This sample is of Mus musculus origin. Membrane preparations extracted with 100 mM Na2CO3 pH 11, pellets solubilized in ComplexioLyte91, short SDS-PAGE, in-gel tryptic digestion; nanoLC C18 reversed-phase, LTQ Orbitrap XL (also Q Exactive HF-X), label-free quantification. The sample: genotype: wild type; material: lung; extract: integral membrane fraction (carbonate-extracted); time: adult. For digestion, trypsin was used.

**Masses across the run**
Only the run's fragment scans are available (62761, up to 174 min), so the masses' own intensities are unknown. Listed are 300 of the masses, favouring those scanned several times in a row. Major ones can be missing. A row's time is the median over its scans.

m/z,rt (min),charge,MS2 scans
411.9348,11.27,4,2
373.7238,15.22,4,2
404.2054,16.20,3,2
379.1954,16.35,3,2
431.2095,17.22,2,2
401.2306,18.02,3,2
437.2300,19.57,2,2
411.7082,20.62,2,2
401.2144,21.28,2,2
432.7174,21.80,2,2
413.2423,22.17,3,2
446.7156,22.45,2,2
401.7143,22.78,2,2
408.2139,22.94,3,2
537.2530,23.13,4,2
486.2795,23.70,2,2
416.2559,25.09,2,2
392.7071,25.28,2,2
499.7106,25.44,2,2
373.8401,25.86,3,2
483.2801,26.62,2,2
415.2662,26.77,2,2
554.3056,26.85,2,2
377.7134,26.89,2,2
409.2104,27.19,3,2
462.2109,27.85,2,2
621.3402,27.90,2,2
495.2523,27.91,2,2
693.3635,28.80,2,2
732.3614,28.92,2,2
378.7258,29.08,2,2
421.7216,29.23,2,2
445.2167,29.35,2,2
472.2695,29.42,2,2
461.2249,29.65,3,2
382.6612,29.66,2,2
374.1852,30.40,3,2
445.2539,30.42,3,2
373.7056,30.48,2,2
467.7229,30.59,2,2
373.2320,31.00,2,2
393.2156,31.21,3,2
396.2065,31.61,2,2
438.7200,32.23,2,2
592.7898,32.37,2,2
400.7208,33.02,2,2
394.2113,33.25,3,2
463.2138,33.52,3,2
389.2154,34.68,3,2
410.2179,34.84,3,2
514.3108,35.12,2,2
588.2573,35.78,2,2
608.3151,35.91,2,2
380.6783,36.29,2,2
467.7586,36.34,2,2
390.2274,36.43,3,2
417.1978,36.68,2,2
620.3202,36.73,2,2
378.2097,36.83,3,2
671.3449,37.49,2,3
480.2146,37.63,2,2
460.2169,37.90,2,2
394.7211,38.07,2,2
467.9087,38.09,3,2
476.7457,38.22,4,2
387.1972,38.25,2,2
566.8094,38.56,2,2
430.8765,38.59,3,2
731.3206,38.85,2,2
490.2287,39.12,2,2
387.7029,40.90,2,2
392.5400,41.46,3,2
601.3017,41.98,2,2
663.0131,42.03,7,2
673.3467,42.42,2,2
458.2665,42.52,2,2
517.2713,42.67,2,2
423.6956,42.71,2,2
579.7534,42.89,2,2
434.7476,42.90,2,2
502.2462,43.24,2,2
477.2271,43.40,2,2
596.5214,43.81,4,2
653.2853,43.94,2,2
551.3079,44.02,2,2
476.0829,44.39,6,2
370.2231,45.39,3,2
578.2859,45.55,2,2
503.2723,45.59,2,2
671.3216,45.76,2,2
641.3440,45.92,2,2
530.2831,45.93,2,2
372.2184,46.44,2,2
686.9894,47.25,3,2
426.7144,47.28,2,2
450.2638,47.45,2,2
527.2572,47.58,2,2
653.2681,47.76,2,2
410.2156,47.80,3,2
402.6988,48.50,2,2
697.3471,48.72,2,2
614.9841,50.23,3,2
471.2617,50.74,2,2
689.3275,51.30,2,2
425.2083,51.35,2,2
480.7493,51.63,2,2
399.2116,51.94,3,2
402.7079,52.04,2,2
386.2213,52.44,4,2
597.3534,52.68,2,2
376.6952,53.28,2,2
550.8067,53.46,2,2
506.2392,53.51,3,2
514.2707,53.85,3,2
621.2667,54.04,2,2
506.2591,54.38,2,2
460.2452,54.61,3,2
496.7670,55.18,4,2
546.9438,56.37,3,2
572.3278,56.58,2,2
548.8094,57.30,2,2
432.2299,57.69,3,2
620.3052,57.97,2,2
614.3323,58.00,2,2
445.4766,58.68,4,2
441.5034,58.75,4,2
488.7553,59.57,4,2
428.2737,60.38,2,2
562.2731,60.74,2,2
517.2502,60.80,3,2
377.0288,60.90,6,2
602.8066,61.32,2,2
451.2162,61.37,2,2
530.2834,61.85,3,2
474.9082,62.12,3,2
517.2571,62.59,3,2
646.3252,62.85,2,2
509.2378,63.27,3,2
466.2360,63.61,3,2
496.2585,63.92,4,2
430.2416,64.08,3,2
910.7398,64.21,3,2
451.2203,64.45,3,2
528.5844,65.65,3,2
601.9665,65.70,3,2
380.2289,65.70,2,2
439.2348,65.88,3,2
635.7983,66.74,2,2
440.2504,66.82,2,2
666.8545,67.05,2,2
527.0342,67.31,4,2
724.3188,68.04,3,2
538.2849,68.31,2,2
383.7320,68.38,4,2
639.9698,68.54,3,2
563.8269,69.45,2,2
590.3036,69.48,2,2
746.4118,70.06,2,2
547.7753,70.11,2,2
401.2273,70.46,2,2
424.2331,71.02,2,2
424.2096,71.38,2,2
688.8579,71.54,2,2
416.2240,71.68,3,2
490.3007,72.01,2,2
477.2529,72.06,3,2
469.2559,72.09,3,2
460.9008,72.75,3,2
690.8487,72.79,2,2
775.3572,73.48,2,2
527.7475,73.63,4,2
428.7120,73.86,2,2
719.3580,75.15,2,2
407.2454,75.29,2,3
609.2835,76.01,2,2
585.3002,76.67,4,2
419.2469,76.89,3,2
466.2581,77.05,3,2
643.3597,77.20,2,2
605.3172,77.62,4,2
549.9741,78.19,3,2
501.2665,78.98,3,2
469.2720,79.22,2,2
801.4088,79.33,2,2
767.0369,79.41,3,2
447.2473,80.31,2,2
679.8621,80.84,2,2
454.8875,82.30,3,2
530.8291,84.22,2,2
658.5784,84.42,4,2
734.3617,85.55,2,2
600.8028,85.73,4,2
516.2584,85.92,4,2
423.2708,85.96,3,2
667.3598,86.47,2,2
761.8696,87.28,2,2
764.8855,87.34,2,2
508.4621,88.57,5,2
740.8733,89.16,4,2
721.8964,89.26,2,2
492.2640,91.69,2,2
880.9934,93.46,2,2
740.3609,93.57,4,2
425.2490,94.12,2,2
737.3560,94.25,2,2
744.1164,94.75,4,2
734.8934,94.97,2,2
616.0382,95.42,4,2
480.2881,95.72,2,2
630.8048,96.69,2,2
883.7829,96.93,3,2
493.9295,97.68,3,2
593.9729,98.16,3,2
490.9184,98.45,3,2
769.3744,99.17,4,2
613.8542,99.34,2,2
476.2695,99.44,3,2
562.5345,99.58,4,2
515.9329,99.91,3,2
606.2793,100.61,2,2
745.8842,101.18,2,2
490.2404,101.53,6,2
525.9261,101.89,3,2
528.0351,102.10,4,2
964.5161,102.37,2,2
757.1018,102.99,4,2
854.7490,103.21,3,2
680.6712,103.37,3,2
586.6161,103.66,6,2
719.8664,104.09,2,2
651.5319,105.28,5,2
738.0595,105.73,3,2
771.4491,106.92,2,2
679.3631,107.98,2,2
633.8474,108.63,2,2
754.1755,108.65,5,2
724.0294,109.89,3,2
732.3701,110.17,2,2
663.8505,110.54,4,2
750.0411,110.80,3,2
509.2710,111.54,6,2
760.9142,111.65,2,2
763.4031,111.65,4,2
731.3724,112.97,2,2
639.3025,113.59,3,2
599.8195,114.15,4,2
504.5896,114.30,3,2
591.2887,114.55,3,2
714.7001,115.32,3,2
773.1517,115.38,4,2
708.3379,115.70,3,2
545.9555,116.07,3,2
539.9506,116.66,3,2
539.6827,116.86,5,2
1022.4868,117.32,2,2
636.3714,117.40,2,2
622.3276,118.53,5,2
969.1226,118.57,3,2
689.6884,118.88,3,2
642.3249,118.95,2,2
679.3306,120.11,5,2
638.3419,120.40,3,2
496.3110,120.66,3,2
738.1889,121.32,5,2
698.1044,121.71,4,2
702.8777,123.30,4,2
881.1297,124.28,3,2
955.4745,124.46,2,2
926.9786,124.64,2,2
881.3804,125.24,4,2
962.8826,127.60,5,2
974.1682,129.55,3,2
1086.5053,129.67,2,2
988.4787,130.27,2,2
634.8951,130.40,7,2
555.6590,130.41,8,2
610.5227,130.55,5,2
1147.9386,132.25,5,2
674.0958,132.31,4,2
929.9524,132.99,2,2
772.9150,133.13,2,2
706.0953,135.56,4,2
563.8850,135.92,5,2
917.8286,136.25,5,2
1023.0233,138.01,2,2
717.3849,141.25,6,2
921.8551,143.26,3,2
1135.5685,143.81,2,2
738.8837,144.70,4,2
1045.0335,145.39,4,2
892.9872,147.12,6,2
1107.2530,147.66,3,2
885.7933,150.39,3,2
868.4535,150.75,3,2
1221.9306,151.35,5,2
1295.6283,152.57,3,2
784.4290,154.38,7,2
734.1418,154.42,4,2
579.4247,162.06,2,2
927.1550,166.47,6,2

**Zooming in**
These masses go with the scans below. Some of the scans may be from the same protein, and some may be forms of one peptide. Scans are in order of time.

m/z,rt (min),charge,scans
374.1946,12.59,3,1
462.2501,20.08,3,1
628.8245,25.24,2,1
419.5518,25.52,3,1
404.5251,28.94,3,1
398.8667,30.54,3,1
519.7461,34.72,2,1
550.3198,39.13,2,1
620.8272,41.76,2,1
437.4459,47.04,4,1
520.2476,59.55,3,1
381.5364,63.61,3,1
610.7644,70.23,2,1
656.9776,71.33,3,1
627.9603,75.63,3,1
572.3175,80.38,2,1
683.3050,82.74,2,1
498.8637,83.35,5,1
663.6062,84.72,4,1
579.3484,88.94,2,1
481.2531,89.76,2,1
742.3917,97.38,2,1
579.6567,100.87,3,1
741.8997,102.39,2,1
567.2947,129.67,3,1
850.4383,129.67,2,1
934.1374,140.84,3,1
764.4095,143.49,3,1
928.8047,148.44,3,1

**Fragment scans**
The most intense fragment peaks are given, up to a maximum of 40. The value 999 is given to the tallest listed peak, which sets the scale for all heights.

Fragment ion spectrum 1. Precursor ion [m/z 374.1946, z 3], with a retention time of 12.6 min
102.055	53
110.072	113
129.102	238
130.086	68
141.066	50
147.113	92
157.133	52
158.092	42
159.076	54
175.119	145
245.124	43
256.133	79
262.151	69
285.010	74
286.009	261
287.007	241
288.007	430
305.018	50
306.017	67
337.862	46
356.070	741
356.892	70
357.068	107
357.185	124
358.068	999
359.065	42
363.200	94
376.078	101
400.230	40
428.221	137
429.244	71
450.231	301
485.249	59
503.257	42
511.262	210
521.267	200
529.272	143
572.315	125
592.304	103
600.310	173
ID: RAEATAASTSR
Probability: 0.99
Other candidates: none
From: Synaptosomal-associated protein 29 (Snap29, Q9ERB0)
Peak assignments: 102.055 (E immonium), 158.092 (y1-NH3), 175.119 (y1), 245.124 (y2-NH3), 256.133 (b5-H2O^2), 262.151 (y2), 357.185 (b3), 363.200 (y3), 400.230 (a4), 428.221 (b4), 450.231 (y4), 503.257 (y5-H2O), 511.262 (b5-H2O), 521.267 (y5), 529.272 (b5), 572.315 (a6), 592.304 (y6), 600.310 (b6)

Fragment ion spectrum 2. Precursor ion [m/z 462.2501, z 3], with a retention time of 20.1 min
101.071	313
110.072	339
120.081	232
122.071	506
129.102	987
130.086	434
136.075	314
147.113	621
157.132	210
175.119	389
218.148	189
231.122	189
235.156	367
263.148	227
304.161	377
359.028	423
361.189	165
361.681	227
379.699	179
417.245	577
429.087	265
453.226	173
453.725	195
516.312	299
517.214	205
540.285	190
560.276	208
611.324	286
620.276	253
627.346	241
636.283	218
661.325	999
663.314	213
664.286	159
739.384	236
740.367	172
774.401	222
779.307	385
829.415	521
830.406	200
ID: KHQISM(+15.99)QVAQAK
Probability: 0.90
Other candidates: none
From: 1-acyl-sn-glycerol-3-phosphate acyltransferase delta (Agpat4, Q8K4X7)
Peak assignments: 101.071 (Q immonium), 110.072 (H immonium), 129.102 (y1-H2O), 130.086 (y1-NH3), 147.113 (y1), 218.148 (y2), 417.245 (y4), 516.312 (y5), 627.346 (y6-NH3)

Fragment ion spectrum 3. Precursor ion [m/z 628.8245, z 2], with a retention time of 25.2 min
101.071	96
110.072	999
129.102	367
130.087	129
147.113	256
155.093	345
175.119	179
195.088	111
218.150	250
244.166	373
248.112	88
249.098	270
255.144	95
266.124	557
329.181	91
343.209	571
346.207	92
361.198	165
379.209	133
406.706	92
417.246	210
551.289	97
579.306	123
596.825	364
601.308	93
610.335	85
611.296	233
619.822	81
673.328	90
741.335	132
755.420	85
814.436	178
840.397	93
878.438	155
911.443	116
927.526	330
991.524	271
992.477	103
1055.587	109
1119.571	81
Relative to scan 2, this peptide measures about 128.09 Da lighter. Recurring here: scan 2's y1, y2 and y4.
ID: HQISM(+15.99)QVAQAK
Probability: 0.99
Other candidates: none
From: 1-acyl-sn-glycerol-3-phosphate acyltransferase delta (Agpat4, Q8K4X7)
Peak assignments: 101.071 (Q immonium), 110.072 (H immonium), 129.102 (y1-H2O), 130.087 (y1-NH3), 147.113 (y1), 218.150 (y2), 248.112 (b2-H2O), 249.098 (b2-NH3), 266.124 (b2), 329.181 (y3-NH3), 346.207 (y3), 361.198 (b3-H2O), 379.209 (b3), 417.246 (y4), 551.289 (y10-H2O^2), 596.825 (precursor-CH4SO^2), 619.822 (precursor-H2O^2), 741.335 (b6), 814.436 (y8-CH4SO), 840.397 (b7), 878.438 (y8), 911.443 (b8), 927.526 (y9-CH4SO), 991.524 (y9), 1055.587 (y10-CH4SO)

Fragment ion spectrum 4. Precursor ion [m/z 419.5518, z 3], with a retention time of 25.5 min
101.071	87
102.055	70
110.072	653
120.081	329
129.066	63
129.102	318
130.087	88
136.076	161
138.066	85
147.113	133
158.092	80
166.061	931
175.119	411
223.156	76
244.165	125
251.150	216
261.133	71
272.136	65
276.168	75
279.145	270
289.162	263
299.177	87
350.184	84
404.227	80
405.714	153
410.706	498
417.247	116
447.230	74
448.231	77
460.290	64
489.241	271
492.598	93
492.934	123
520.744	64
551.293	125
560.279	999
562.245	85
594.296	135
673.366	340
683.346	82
ID: HQISM(+15.99)QVAQAK
Probability: 0.55
Other candidates: none
From: 1-acyl-sn-glycerol-3-phosphate acyltransferase delta (Agpat4, Q8K4X7), if the peptide is right
Peak assignments: 101.071 (Q immonium), 110.072 (H immonium), 129.102 (y1-H2O), 130.087 (y1-NH3), 147.113 (y1), 417.247 (y4), 448.231 (b4-H2O), 551.293 (y10-H2O^2)

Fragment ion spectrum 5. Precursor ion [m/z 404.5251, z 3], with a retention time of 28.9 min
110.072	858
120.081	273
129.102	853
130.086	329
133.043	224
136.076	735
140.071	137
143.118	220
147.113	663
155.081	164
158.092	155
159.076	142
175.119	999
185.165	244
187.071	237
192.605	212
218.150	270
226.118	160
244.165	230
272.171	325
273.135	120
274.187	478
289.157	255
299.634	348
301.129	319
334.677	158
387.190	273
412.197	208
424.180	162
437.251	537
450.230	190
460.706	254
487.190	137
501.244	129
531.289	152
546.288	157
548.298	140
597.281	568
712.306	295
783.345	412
ID: KYHADC(+57.02)YVR
Probability: 0.99
Other candidates: none
From: 1-acyl-sn-glycerol-3-phosphate acyltransferase delta (Agpat4, Q8K4X7)
Peak assignments: 110.072 (H immonium), 133.043 (C(cam) immonium), 136.076 (Y immonium), 158.092 (y1-NH3), 159.076 (internal AD-CO), 175.119 (y1), 187.071 (internal AD), 273.135 (internal YH-CO), 274.187 (y2), 299.634 (b5-NH3^2), 301.129 (internal YH), 412.197 (b3-NH3), 437.251 (y3), 460.706 (y7^2), 487.190 (internal YHAD), 597.281 (y4), 712.306 (y5), 783.345 (y6)

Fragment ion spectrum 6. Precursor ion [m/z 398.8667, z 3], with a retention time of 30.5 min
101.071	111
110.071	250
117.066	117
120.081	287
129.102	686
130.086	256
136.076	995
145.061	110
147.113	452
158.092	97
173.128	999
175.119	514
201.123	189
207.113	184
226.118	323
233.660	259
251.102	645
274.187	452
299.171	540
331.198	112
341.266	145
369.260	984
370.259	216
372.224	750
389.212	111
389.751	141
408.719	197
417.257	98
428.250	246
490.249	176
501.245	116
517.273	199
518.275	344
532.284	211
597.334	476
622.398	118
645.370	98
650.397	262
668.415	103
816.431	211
ID: GSAYGNIDNKR
Probability: 0.99
Other candidates: none
From: 1-acyl-sn-glycerol-3-phosphate acyltransferase delta (Agpat4, Q8K4X7)
Peak assignments: 117.066 (a2), 136.076 (Y immonium), 145.061 (b2), 158.092 (y1-NH3), 175.119 (y1), 408.719 (y7^2), 417.257 (y3), 490.249 (y8^2), 532.284 (y4), 645.370 (y5), 816.431 (y7)
Further peaks fit a co-eluting peptide: RLVPPSK (2+, m/z 398.76): 147.113 (y1), 331.198 (y3), 369.260 (b3), 428.250 (y4), 650.397 (b6)

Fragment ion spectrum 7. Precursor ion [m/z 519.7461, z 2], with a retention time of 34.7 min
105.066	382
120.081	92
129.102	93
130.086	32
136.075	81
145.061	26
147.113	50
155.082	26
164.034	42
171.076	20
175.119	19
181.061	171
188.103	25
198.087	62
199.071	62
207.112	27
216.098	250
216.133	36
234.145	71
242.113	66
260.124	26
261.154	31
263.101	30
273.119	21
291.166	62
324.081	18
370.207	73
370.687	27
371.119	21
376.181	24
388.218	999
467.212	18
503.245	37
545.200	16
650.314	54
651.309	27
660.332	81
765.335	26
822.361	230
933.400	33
Relative to scan 6, the neutral mass is about 156.10 Da lighter. The peaks in common include that scan's b2. Shifted by that mass: that scan's y3 to 261.154 (y2 here), y4 to 376.181 (y3 here), y7 to 660.332 (y6 here).
ID: GSAYGNIDNK
Probability: 0.99
Other candidates: none
From: 1-acyl-sn-glycerol-3-phosphate acyltransferase delta (Agpat4, Q8K4X7)
Peak assignments: 129.102 (y1-H2O), 130.086 (y1-NH3), 136.075 (Y immonium), 145.061 (b2), 147.113 (y1), 188.103 (a3), 198.087 (b3-H2O), 216.098 (b3), 261.154 (y2), 376.181 (y3), 660.332 (y6)
Further peaks fit a co-eluting peptide: SQGDFDPGSK (2+, m/z 519.23): 234.145 (y2), 273.119 (b3), 291.166 (y3), 388.218 (y4), 503.245 (y5), 650.314 (y6), 822.361 (y8)

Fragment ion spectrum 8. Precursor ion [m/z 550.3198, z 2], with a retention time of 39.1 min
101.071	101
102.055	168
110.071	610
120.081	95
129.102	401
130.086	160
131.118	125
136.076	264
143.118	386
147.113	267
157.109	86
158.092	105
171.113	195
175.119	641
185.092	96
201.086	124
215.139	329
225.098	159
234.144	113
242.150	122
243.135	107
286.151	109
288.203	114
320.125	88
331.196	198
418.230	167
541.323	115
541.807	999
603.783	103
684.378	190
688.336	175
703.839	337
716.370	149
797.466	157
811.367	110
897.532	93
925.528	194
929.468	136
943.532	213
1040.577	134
ID: RSLQAQLQR
Probability: 0.99
Other candidates: none
From: Phosphatidylinositol-3-phosphatase SAC1 (Sacm1l, Q9EP69)
Peak assignments: 101.071 (Q immonium), 157.109 (y1-H2O), 158.092 (y1-NH3), 175.119 (y1), 234.144 (b4-H2O^2), 286.151 (y2-NH3), 541.323 (precursor-H2O^2), 541.807 (precursor-NH3^2), 684.378 (b6), 797.466 (b7), 897.532 (a8), 925.528 (b8), 943.532 (y8)

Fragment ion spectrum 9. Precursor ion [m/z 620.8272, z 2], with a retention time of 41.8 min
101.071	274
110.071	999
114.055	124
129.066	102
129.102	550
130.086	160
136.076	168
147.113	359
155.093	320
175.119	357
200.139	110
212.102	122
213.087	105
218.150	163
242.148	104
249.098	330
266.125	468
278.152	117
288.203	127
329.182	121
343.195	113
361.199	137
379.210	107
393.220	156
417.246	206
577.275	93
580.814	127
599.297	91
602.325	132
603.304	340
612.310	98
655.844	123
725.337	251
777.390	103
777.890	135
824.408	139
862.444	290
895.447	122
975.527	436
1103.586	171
Compared with scan 3, this peptide measures about 15.99 Da lighter. The peaks in common include scan 3's b2, b3, y1, y2 and y4. Moved by the same mass: scan 3's b6 to 725.337, b7 to 824.408, b8 to 895.447, y8 to 862.444, y9 to 975.527.
ID: HQISMQVAQAK
Probability: 0.99
Other candidates: none
From: 1-acyl-sn-glycerol-3-phosphate acyltransferase delta (Agpat4, Q8K4X7)
Peak assignments: 101.071 (Q immonium), 110.071 (H immonium), 129.102 (y1-H2O), 130.086 (y1-NH3), 147.113 (y1), 200.139 (y2-H2O), 218.150 (y2), 242.148 (internal QI), 249.098 (b2-NH3), 266.125 (b2), 329.182 (y3-NH3), 361.199 (b3-H2O), 379.210 (b3), 417.246 (y4), 612.310 (precursor-NH3^2), 725.337 (b6), 824.408 (b7), 862.444 (y8), 895.447 (b8), 975.527 (y9), 1103.586 (y10)

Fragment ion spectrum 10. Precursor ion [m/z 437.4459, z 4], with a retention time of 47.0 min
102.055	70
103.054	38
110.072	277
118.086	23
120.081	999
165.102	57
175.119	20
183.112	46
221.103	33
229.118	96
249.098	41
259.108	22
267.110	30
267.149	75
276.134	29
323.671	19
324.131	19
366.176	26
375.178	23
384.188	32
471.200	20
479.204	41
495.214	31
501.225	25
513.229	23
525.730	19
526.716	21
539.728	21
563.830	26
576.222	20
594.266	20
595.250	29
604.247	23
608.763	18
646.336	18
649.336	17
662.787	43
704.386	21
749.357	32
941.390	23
ID: not identified

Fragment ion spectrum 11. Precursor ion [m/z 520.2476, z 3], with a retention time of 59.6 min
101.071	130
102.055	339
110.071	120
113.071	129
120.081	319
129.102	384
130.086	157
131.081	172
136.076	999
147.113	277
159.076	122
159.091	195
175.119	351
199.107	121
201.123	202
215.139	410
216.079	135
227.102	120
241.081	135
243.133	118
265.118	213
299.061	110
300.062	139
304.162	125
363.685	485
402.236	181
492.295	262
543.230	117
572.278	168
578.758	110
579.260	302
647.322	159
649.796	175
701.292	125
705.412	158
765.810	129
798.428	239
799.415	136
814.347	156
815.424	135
ID: LEEQDEFEKTYK
Probability: 0.90
Other candidates: none
From: Phosphatidylinositol-3-phosphatase SAC1 (Sacm1l, Q9EP69)
Peak assignments: 101.071 (Q immonium), 102.055 (E immonium), 120.081 (F immonium), 129.102 (y1-H2O), 130.086 (y1-NH3), 136.076 (Y immonium), 147.113 (y1), 215.139 (a2), 243.133 (b2), 649.796 (y10-H2O^2), 815.424 (y6)

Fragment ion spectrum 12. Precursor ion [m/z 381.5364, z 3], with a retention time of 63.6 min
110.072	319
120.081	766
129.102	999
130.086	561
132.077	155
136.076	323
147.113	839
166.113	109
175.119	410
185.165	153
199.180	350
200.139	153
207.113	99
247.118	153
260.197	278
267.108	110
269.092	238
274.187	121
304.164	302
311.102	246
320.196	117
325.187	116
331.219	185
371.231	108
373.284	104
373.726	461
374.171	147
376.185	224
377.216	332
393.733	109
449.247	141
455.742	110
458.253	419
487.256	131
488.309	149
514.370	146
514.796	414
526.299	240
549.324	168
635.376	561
ID: NQFNLHELK
Probability: 0.99
Other candidates: none
From: Glypican-3 (Gpc3, Q8CFZ4)
Peak assignments: 110.072 (H immonium), 120.081 (F immonium), 129.102 (y1-H2O), 130.086 (y1-NH3), 147.113 (y1), 260.197 (y2), 320.196 (y5^2), 371.231 (y3-H2O), 377.216 (y6^2), 526.299 (y4)

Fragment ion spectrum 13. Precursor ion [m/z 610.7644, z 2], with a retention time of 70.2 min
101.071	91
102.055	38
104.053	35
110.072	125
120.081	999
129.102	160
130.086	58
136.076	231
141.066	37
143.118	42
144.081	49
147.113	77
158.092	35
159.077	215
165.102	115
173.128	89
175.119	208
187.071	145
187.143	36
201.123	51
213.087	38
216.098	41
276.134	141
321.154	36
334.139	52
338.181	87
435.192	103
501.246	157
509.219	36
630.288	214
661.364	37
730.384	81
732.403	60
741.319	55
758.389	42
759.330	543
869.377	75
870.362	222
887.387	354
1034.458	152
ID: DAFQEEYYR
Probability: 0.99
Other candidates: none
From: 1-acyl-sn-glycerol-3-phosphate acyltransferase delta (Agpat4, Q8K4X7)
Peak assignments: 101.071 (Q immonium), 102.055 (E immonium), 120.081 (F immonium), 136.076 (Y immonium), 158.092 (y1-NH3), 159.077 (a2), 175.119 (y1), 187.071 (b2), 276.134 (internal FQ), 321.154 (y2-NH3), 334.139 (b3), 338.181 (y2), 435.192 (y6-H2O^2), 501.246 (y3), 509.219 (y7-NH3^2), 630.288 (y4), 741.319 (y5-H2O), 759.330 (y5), 869.377 (y6-H2O), 870.362 (y6-NH3), 887.387 (y6), 1034.458 (y7)

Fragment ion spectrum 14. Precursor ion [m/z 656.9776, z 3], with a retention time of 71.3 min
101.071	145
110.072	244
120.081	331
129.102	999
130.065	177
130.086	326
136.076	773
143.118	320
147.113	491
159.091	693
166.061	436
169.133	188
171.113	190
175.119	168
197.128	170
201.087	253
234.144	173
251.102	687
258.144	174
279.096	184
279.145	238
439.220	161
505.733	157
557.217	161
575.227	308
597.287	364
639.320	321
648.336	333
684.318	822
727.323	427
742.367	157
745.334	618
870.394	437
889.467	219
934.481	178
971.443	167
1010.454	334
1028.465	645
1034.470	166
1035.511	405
ID: AVKEDDSPVGTWSGTYEK
Probability: 0.99
Other candidates: none
From: Placenta-expressed transcript 1 protein (Plet1, Q8VEN2)
Peak assignments: 129.102 (y1-H2O), 130.086 (y1-NH3), 136.076 (Y immonium), 143.118 (a2), 147.113 (y1), 159.091 (W immonium), 169.133 (internal PV-CO), 171.113 (b2), 197.128 (internal PV), 258.144 (y2-H2O), 439.220 (y3), 505.733 (y9-H2O^2), 597.287 (y5), 684.318 (y6), 727.323 (b7-H2O), 745.334 (b7), 870.394 (y7), 971.443 (y8), 1010.454 (y9-H2O), 1028.465 (y9)

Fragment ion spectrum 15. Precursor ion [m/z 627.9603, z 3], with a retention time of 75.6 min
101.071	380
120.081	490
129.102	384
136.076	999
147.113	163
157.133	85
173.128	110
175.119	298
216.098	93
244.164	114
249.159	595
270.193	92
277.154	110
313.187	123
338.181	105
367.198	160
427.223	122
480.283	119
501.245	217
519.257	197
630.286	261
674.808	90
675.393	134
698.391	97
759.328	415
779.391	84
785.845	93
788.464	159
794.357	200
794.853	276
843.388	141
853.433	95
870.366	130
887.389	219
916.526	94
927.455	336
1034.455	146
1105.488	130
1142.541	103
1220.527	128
Against scan 13, the neutral mass is about 661.34 Da heavier. The peaks in common include scan 13's y1, y2, y3, y4, y5, y6 and y7.
ID: LYQEKDAFQEEYYR
Probability: 0.99
Other candidates: none
From: 1-acyl-sn-glycerol-3-phosphate acyltransferase delta (Agpat4, Q8K4X7)
Peak assignments: 101.071 (Q immonium), 120.081 (F immonium), 136.076 (Y immonium), 175.119 (y1), 249.159 (a2), 277.154 (b2), 338.181 (y2), 501.245 (y3), 630.286 (y4), 674.808 (y10^2), 759.328 (y5), 794.357 (y12-H2O^2), 794.853 (y12-NH3^2), 870.366 (y6-NH3), 887.389 (y6), 1034.455 (y7), 1105.488 (y8), 1220.527 (y9)

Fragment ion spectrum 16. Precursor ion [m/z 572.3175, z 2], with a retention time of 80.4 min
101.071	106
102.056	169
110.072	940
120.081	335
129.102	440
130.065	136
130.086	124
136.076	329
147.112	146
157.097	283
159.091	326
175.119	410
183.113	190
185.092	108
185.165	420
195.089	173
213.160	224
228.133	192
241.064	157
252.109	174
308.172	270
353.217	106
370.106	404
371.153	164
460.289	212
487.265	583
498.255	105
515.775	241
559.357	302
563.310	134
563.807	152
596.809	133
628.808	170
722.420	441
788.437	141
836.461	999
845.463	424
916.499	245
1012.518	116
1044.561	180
ID: VGAAGGSWVLAR
Probability: 0.99
Other candidates: none
From: Uncharacterized protein C11orf16 homolog (D7h11orf16, Q9JJR6)
Peak assignments: 129.102 (a2), 157.097 (b2), 159.091 (W immonium), 175.119 (y1), 228.133 (b3), 563.310 (precursor-H2O^2), 563.807 (precursor-NH3^2), 788.437 (y7), 845.463 (y8), 916.499 (y9), 1044.561 (y11)

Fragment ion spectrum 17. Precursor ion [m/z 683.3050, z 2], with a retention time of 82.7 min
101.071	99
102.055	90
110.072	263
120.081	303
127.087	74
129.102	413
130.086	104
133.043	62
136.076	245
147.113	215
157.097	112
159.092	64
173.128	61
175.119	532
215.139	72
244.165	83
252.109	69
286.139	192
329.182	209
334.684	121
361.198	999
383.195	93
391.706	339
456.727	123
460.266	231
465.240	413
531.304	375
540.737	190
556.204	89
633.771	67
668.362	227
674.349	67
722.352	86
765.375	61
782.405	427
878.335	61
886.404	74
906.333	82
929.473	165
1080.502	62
ID: VGEC(+47.98)FNHAVWR
Probability: 0.90
Other candidates: none
From: Phosphatidylinositol-3-phosphatase SAC1 (Sacm1l, Q9EP69)
Peak assignments: 102.055 (E immonium), 110.072 (H immonium), 120.081 (F immonium), 129.102 (a2), 157.097 (b2), 159.092 (W immonium), 175.119 (y1), 252.109 (internal NH), 286.139 (b3), 334.684 (y5^2), 361.198 (y2), 383.195 (y6-NH3^2), 391.706 (y6^2), 456.727 (y7-NH3^2), 460.266 (y3), 465.240 (y7^2), 531.304 (y4), 540.737 (y8^2), 633.771 (y10^2), 668.362 (y5), 765.375 (y6-NH3), 782.405 (y6), 906.333 (b8), 929.473 (y7)

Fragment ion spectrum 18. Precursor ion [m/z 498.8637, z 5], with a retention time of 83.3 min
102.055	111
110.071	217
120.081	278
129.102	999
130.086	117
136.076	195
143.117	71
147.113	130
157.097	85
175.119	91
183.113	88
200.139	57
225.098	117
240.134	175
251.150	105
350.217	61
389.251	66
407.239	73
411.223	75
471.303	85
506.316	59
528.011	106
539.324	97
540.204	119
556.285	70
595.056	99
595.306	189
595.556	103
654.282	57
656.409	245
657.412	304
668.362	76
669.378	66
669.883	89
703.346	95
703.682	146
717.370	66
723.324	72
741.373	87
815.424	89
ID: LGVLHVGQKLEEQDEFEKTYK
Probability: 0.90
Other candidates: none
From: Phosphatidylinositol-3-phosphatase SAC1 (Sacm1l, Q9EP69)
Peak assignments: 102.055 (E immonium), 110.071 (H immonium), 120.081 (F immonium), 129.102 (y1-H2O), 130.086 (y1-NH3), 136.076 (Y immonium), 143.117 (a2), 147.113 (y1), 350.217 (internal VLH), 407.239 (internal GVLH), 411.223 (y3), 539.324 (y4), 668.362 (y5), 703.346 (y17^3), 703.682 (y17^3 M+1), 723.324 (y11^2), 815.424 (y6)

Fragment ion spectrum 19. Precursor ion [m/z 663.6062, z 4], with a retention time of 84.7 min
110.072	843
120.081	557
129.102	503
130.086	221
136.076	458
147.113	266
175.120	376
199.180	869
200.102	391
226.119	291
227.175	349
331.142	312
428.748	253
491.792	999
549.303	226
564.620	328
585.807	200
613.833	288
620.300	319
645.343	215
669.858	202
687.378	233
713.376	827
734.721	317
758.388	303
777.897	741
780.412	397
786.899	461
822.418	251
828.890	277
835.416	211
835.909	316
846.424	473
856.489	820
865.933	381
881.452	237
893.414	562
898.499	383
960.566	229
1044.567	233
ID: AQLHVQGLLHESGPSDDRIVVPQR
Probability: 0.90
Other candidates: none
From: Protein spinster homolog 1 (Spns1, Q8R0G7)
Peak assignments: 110.072 (H immonium), 175.120 (y1), 199.180 (internal LL-CO), 200.102 (b2), 226.119 (internal PQ), 227.175 (internal LL), 491.792 (y8^2), 549.303 (b5), 564.620 (y15^3), 613.833 (b11^2), 669.858 (y12^2), 713.376 (y13^2), 734.721 (y20^3), 777.897 (b15^2), 780.412 (y21^3), 835.416 (b16^2), 846.424 (y15^2), 960.566 (b9)

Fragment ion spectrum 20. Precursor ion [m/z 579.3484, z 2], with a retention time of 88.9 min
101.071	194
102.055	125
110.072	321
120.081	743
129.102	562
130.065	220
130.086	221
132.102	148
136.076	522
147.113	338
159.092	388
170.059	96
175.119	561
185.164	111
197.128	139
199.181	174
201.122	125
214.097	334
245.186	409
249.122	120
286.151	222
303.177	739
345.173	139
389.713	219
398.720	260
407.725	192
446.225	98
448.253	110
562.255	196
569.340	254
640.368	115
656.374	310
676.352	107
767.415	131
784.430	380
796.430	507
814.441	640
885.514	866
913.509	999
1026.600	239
ID: STRVPVSSVLI
Probability: 0.90
Other candidates: none
From: Protein spinster homolog 1 (Spns1, Q8R0G7)
Peak assignments: 132.102 (y1), 245.186 (y2), 398.720 (b8-H2O^2), 407.725 (b8^2), 448.253 (b9-H2O^2), 640.368 (b6), 796.430 (b8-H2O), 814.441 (b8), 885.514 (a9), 913.509 (b9), 1026.600 (b10)

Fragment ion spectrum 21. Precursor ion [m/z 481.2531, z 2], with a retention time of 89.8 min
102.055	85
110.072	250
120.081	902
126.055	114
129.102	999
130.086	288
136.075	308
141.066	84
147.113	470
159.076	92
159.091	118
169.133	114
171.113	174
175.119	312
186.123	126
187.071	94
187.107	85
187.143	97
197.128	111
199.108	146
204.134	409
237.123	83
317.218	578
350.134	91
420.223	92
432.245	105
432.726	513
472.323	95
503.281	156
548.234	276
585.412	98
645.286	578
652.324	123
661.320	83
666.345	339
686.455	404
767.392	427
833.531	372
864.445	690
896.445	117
ID: PPYTVAADK
Probability: 0.85
Other candidates: none
Peak assignments: 129.102 (y1-H2O), 130.086 (y1-NH3), 136.075 (Y immonium), 147.113 (y1), 432.726 (y8^2), 503.281 (y5), 767.392 (y7), 864.445 (y8)

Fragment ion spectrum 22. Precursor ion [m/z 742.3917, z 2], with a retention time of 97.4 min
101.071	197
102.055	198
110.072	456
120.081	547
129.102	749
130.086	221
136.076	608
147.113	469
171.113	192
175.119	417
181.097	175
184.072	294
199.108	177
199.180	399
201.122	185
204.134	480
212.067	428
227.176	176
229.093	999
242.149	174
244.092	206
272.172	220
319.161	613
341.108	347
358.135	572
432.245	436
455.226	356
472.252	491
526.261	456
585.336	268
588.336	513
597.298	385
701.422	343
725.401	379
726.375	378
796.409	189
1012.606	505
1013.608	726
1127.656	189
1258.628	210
ID: NNENPTLLGVLN(+0.98)GK
Probability: 0.99
Other candidates: none
From: 1-acyl-sn-glycerol-3-phosphate acyltransferase delta (Agpat4, Q8K4X7)
Peak assignments: 102.055 (E immonium), 129.102 (y1-H2O), 130.086 (y1-NH3), 147.113 (y1), 204.134 (y2), 212.067 (b2-NH3), 229.093 (b2), 319.161 (y3), 341.108 (b3-NH3), 358.135 (b3), 432.245 (y4), 588.336 (y6), 701.422 (y7), 1012.606 (y10)

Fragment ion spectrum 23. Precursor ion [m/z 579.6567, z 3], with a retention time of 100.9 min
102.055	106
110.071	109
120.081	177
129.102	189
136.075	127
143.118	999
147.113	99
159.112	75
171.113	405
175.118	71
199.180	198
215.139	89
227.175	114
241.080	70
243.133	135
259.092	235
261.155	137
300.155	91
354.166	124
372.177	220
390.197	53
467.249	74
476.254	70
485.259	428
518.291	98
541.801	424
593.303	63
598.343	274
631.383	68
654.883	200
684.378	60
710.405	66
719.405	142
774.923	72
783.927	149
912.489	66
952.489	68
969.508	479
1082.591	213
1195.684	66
ID: GLEELLIGGSHLKENK
Probability: 0.99
Other candidates: none
From: Collagen alpha-1(VI) chain (Col6a1, Q04857)
Peak assignments: 102.055 (E immonium), 110.071 (H immonium), 129.102 (y1-H2O), 143.118 (a2), 147.113 (y1), 171.113 (b2), 199.180 (internal LL-CO), 215.139 (internal LE-CO), 227.175 (internal LL), 241.080 (internal EE-H2O), 243.133 (internal LE), 259.092 (internal EE), 261.155 (y2), 300.155 (b3), 354.166 (internal LEE-H2O), 372.177 (internal LEE), 390.197 (y3), 476.254 (y9-H2O^2), 485.259 (y9^2), 518.291 (y4), 541.801 (y10^2), 598.343 (y11^2), 631.383 (y5), 654.883 (y12^2), 710.405 (y13-H2O^2), 719.405 (y13^2), 774.923 (y14-H2O^2), 783.927 (y14^2), 912.489 (y8), 952.489 (y9-NH3), 1082.591 (y10), 1195.684 (y11)

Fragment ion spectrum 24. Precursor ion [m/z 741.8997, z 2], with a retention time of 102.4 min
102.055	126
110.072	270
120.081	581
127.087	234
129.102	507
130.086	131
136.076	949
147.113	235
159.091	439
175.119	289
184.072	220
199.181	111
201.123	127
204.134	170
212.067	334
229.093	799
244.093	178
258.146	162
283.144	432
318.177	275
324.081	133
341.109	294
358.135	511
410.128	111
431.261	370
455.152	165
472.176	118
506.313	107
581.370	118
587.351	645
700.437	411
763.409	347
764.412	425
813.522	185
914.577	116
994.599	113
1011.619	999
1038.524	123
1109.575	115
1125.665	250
Against scan 22, the neutral mass is about 0.98 Da lighter. The peaks in common include scan 22's b2, b3, y1 and y2. Moved by the same mass: that scan's y3 to 318.177, y4 to 431.261, y6 to 587.351, y7 to 700.437, y10 to 1011.619.
ID: NNENPTLLGVLNGK
Probability: 0.99
Other candidates: none
From: 1-acyl-sn-glycerol-3-phosphate acyltransferase delta (Agpat4, Q8K4X7)
Peak assignments: 102.055 (E immonium), 129.102 (y1-H2O), 130.086 (y1-NH3), 147.113 (y1), 204.134 (y2), 212.067 (b2-NH3), 229.093 (b2), 244.093 (internal NE), 318.177 (y3), 341.109 (b3-NH3), 358.135 (b3), 431.261 (y4), 455.152 (b4-NH3), 472.176 (b4), 506.313 (y10^2), 587.351 (y6), 700.437 (y7), 813.522 (y8), 994.599 (y10-NH3), 1011.619 (y10), 1125.665 (y11)

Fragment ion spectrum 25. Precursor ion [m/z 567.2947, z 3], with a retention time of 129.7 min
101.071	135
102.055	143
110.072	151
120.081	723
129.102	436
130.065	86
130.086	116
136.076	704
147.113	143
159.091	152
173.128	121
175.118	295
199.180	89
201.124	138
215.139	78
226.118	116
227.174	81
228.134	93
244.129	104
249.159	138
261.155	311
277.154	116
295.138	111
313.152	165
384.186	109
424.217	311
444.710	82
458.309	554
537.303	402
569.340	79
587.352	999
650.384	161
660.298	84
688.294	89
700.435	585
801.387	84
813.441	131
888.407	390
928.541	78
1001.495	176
ID: GGLPSQAFEYILYNK
Probability: 0.99
Other candidates: none
From: Pro-cathepsin H (Ctsh, P49935)
Peak assignments: 101.071 (Q immonium), 102.055 (E immonium), 120.081 (F immonium), 129.102 (y1-H2O), 130.086 (y1-NH3), 136.076 (Y immonium), 147.113 (y1), 228.134 (b3), 244.129 (y2-NH3), 261.155 (y2), 295.138 (internal PSQ-H2O), 313.152 (internal PSQ), 384.186 (internal PSQA), 424.217 (y3), 537.303 (y4), 650.384 (y5), 660.298 (internal PSQAFE), 813.441 (y6)
Further peaks fit a co-eluting peptide: VTKEEWDIIEGLIR (3+, m/z 567.65): 175.118 (y1), 201.124 (b2), 458.309 (y4), 587.352 (y5), 700.435 (y6), 888.407 (b7), 928.541 (y8), 1001.495 (b8)

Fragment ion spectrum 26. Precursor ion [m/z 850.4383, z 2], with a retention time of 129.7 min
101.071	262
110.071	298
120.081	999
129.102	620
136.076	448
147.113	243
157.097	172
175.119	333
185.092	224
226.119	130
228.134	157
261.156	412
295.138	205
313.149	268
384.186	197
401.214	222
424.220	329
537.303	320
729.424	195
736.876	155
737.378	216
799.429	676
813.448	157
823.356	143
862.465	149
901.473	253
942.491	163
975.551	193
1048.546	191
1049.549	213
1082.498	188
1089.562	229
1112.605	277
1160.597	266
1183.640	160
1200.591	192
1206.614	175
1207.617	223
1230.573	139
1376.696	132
The same neutral mass as scan 25, in a different charge state and at about the same time. Shared peaks include scan 25's b3, y1, y2, y3, y4 and y6.
ID: GGLPSQAFEYILYNK
Probability: 0.99
Other candidates: none
From: Pro-cathepsin H (Ctsh, P49935)
Peak assignments: 101.071 (Q immonium), 120.081 (F immonium), 129.102 (y1-H2O), 136.076 (Y immonium), 147.113 (y1), 228.134 (b3), 261.156 (y2), 295.138 (internal PSQ-H2O), 313.149 (internal PSQ), 384.186 (internal PSQA), 424.220 (y3), 537.303 (y4), 736.876 (y12^2), 737.378 (y12^2 M+1), 813.448 (y6), 942.491 (y7), 1089.562 (y8), 1160.597 (y9)
Further peaks fit a co-eluting peptide: VASILHDDC(+57.02)AFLSAFGDLSKPER (3+, m/z 850.09): 175.119 (y1), 401.214 (y3), 729.424 (y6), 901.473 (y8), 1048.546 (y9), 1082.498 (b10), 1206.614 (y11)

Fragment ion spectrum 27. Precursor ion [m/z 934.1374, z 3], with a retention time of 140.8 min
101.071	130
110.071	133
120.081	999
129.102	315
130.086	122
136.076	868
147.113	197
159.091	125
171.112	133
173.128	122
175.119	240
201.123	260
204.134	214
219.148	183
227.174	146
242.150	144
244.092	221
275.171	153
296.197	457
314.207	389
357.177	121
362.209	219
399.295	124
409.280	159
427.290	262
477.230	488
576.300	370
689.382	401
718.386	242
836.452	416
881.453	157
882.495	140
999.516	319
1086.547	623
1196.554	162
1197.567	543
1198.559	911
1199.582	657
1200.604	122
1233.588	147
ID: LSILLDQVAEM(+15.99)QDELSYFLVDSAGK
Probability: 0.99
Other candidates: none
From: Phosphatidylinositol-3-phosphatase SAC1 (Sacm1l, Q9EP69)
Peak assignments: 101.071 (Q immonium), 120.081 (F immonium), 129.102 (y1-H2O), 130.086 (y1-NH3), 136.076 (Y immonium), 147.113 (y1), 171.112 (internal VA), 173.128 (a2), 201.123 (b2), 204.134 (y2), 227.174 (internal IL), 244.092 (internal DQ), 275.171 (y3), 296.197 (b3-H2O), 314.207 (b3), 357.177 (internal LDQ), 399.295 (a4), 409.280 (b4-H2O), 427.290 (b4), 477.230 (y5), 576.300 (y6), 689.382 (y7), 836.452 (y8), 999.516 (y9), 1086.547 (y10)

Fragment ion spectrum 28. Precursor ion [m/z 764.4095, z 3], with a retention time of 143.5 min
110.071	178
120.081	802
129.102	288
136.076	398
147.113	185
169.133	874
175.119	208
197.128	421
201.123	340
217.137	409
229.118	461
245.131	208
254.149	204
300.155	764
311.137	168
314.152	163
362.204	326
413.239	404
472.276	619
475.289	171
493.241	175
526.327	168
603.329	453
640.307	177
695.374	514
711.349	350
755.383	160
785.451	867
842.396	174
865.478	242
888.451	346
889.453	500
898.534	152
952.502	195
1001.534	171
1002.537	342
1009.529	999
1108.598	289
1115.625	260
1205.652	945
ID: MLSIFYFAIPVGSGLGYIAGSK
Probability: 0.99
Other candidates: none
From: Protein spinster homolog 1 (Spns1, Q8R0G7)
Peak assignments: 120.081 (F immonium), 129.102 (y1-H2O), 136.076 (Y immonium), 147.113 (y1), 169.133 (internal PV-CO), 197.128 (internal PV), 201.123 (internal LS), 217.137 (a2), 245.131 (b2), 254.149 (internal PVG), 311.137 (internal FY), 314.152 (b3-H2O), 362.204 (y4), 475.289 (y5), 603.329 (y13^2), 695.374 (y7), 755.383 (b6), 865.478 (y9), 952.502 (y10), 1009.529 (y11), 1108.598 (y12), 1205.652 (y13)
Further peaks fit a co-eluting peptide: DLAILLGMLDPVEK (2+, m/z 763.93): 229.118 (b2), 300.155 (b3), 413.239 (b4), 472.276 (y4), 526.327 (b5), 888.451 (y8), 1001.534 (y9)

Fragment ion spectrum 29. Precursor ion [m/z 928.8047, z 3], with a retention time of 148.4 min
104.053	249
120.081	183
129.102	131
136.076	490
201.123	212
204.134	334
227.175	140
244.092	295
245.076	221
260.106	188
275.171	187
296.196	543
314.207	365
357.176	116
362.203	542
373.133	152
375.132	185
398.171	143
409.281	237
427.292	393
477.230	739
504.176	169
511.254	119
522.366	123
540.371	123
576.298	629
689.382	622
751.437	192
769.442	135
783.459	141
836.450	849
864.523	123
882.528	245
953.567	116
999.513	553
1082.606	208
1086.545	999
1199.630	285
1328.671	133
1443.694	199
Compared with scan 27, the neutral mass is about 16.00 Da lighter. Shared peaks include scan 27's y2, y3, y5, y6, y7, y8, y9 and y10.
ID: LSILLDQVAEMQDELSYFLVDSAGK
Probability: 0.99
Other candidates: none
From: Phosphatidylinositol-3-phosphatase SAC1 (Sacm1l, Q9EP69)
Peak assignments: 104.053 (M immonium), 120.081 (F immonium), 129.102 (y1-H2O), 136.076 (Y immonium), 201.123 (b2), 204.134 (y2), 227.175 (internal IL), 244.092 (internal DQ), 245.076 (internal DE), 260.106 (internal MQ), 275.171 (y3), 296.196 (b3-H2O), 314.207 (b3), 357.176 (internal LDQ), 362.203 (y4), 373.133 (internal QDE), 375.132 (internal MQD), 398.171 (internal SYF), 409.281 (b4-H2O), 427.292 (b4), 477.230 (y5), 504.176 (internal EMQD), 511.254 (internal LSYF), 522.366 (b5-H2O), 540.371 (b5), 576.298 (y6), 689.382 (y7), 783.459 (b7), 836.450 (y8), 864.523 (b8-H2O), 882.528 (b8), 953.567 (b9), 999.513 (y9), 1082.606 (b10), 1086.545 (y10), 1199.630 (y11), 1328.671 (y12), 1443.694 (y13)

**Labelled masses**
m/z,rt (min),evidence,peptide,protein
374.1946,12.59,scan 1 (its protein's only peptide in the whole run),RAEATAASTSR,Snap29 (rests on one peptide)
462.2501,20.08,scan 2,KHQISM(+15.99)QVAQAK,Agpat4
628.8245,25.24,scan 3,HQISM(+15.99)QVAQAK,Agpat4
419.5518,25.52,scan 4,HQISM(+15.99)QVAQAK (uncertain),"Agpat4, if the peptide is right"
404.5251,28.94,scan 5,KYHADC(+57.02)YVR,Agpat4
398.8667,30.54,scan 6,GSAYGNIDNKR,Agpat4
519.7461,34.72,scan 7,GSAYGNIDNK,Agpat4
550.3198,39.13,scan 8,RSLQAQLQR,Sacm1l
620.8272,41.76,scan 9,HQISMQVAQAK,Agpat4
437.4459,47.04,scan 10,unassigned,-
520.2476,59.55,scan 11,LEEQDEFEKTYK,Sacm1l
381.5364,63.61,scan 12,NQFNLHELK,Gpc3
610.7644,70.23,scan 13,DAFQEEYYR,Agpat4
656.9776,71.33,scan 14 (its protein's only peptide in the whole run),AVKEDDSPVGTWSGTYEK,Plet1 (rests on one peptide)
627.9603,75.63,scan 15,LYQEKDAFQEEYYR,Agpat4
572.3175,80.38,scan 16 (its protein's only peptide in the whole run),VGAAGGSWVLAR,D7h11orf16 (rests on one peptide)
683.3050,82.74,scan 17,VGEC(+47.98)FNHAVWR,Sacm1l
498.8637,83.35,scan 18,LGVLHVGQKLEEQDEFEKTYK,Sacm1l
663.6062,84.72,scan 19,AQLHVQGLLHESGPSDDRIVVPQR,Spns1
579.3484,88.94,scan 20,STRVPVSSVLI,Spns1
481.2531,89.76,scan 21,PPYTVAADK,-
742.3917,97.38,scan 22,NNENPTLLGVLN(+0.98)GK,Agpat4
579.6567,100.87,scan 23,GLEELLIGGSHLKENK,Col6a1
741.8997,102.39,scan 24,NNENPTLLGVLNGK,Agpat4
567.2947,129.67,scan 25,GGLPSQAFEYILYNK,Ctsh
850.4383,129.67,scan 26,GGLPSQAFEYILYNK,Ctsh
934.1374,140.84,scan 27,LSILLDQVAEM(+15.99)QDELSYFLVDSAGK,Sacm1l
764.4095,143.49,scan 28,MLSIFYFAIPVGSGLGYIAGSK,Spns1
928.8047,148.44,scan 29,LSILLDQVAEMQDELSYFLVDSAGK,Sacm1l

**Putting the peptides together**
- Scans 2, 3, 5, 6, 7, 9, 13, 15, 22 and 24: 8 peptides of 1-acyl-sn-glycerol-3-phosphate acyltransferase delta (Agpat4, Q8K4X7). These scans cover residues 184-195, 234-256, 277-290 and 364-374 of its 378 residues. Scan 4 may belong here too.
- Scans 8, 11, 17, 18, 27 and 29: 5 peptides of Phosphatidylinositol-3-phosphatase SAC1 (Sacm1l, Q9EP69). These scans cover residues 81-91, 352-376 and 406-435 of its 587 residues.
- Scans 19, 20 and 28: 3 peptides of Protein spinster homolog 1 (Spns1, Q8R0G7). These scans cover residues 187-208, 492-515 and 518-528 of its 528 residues.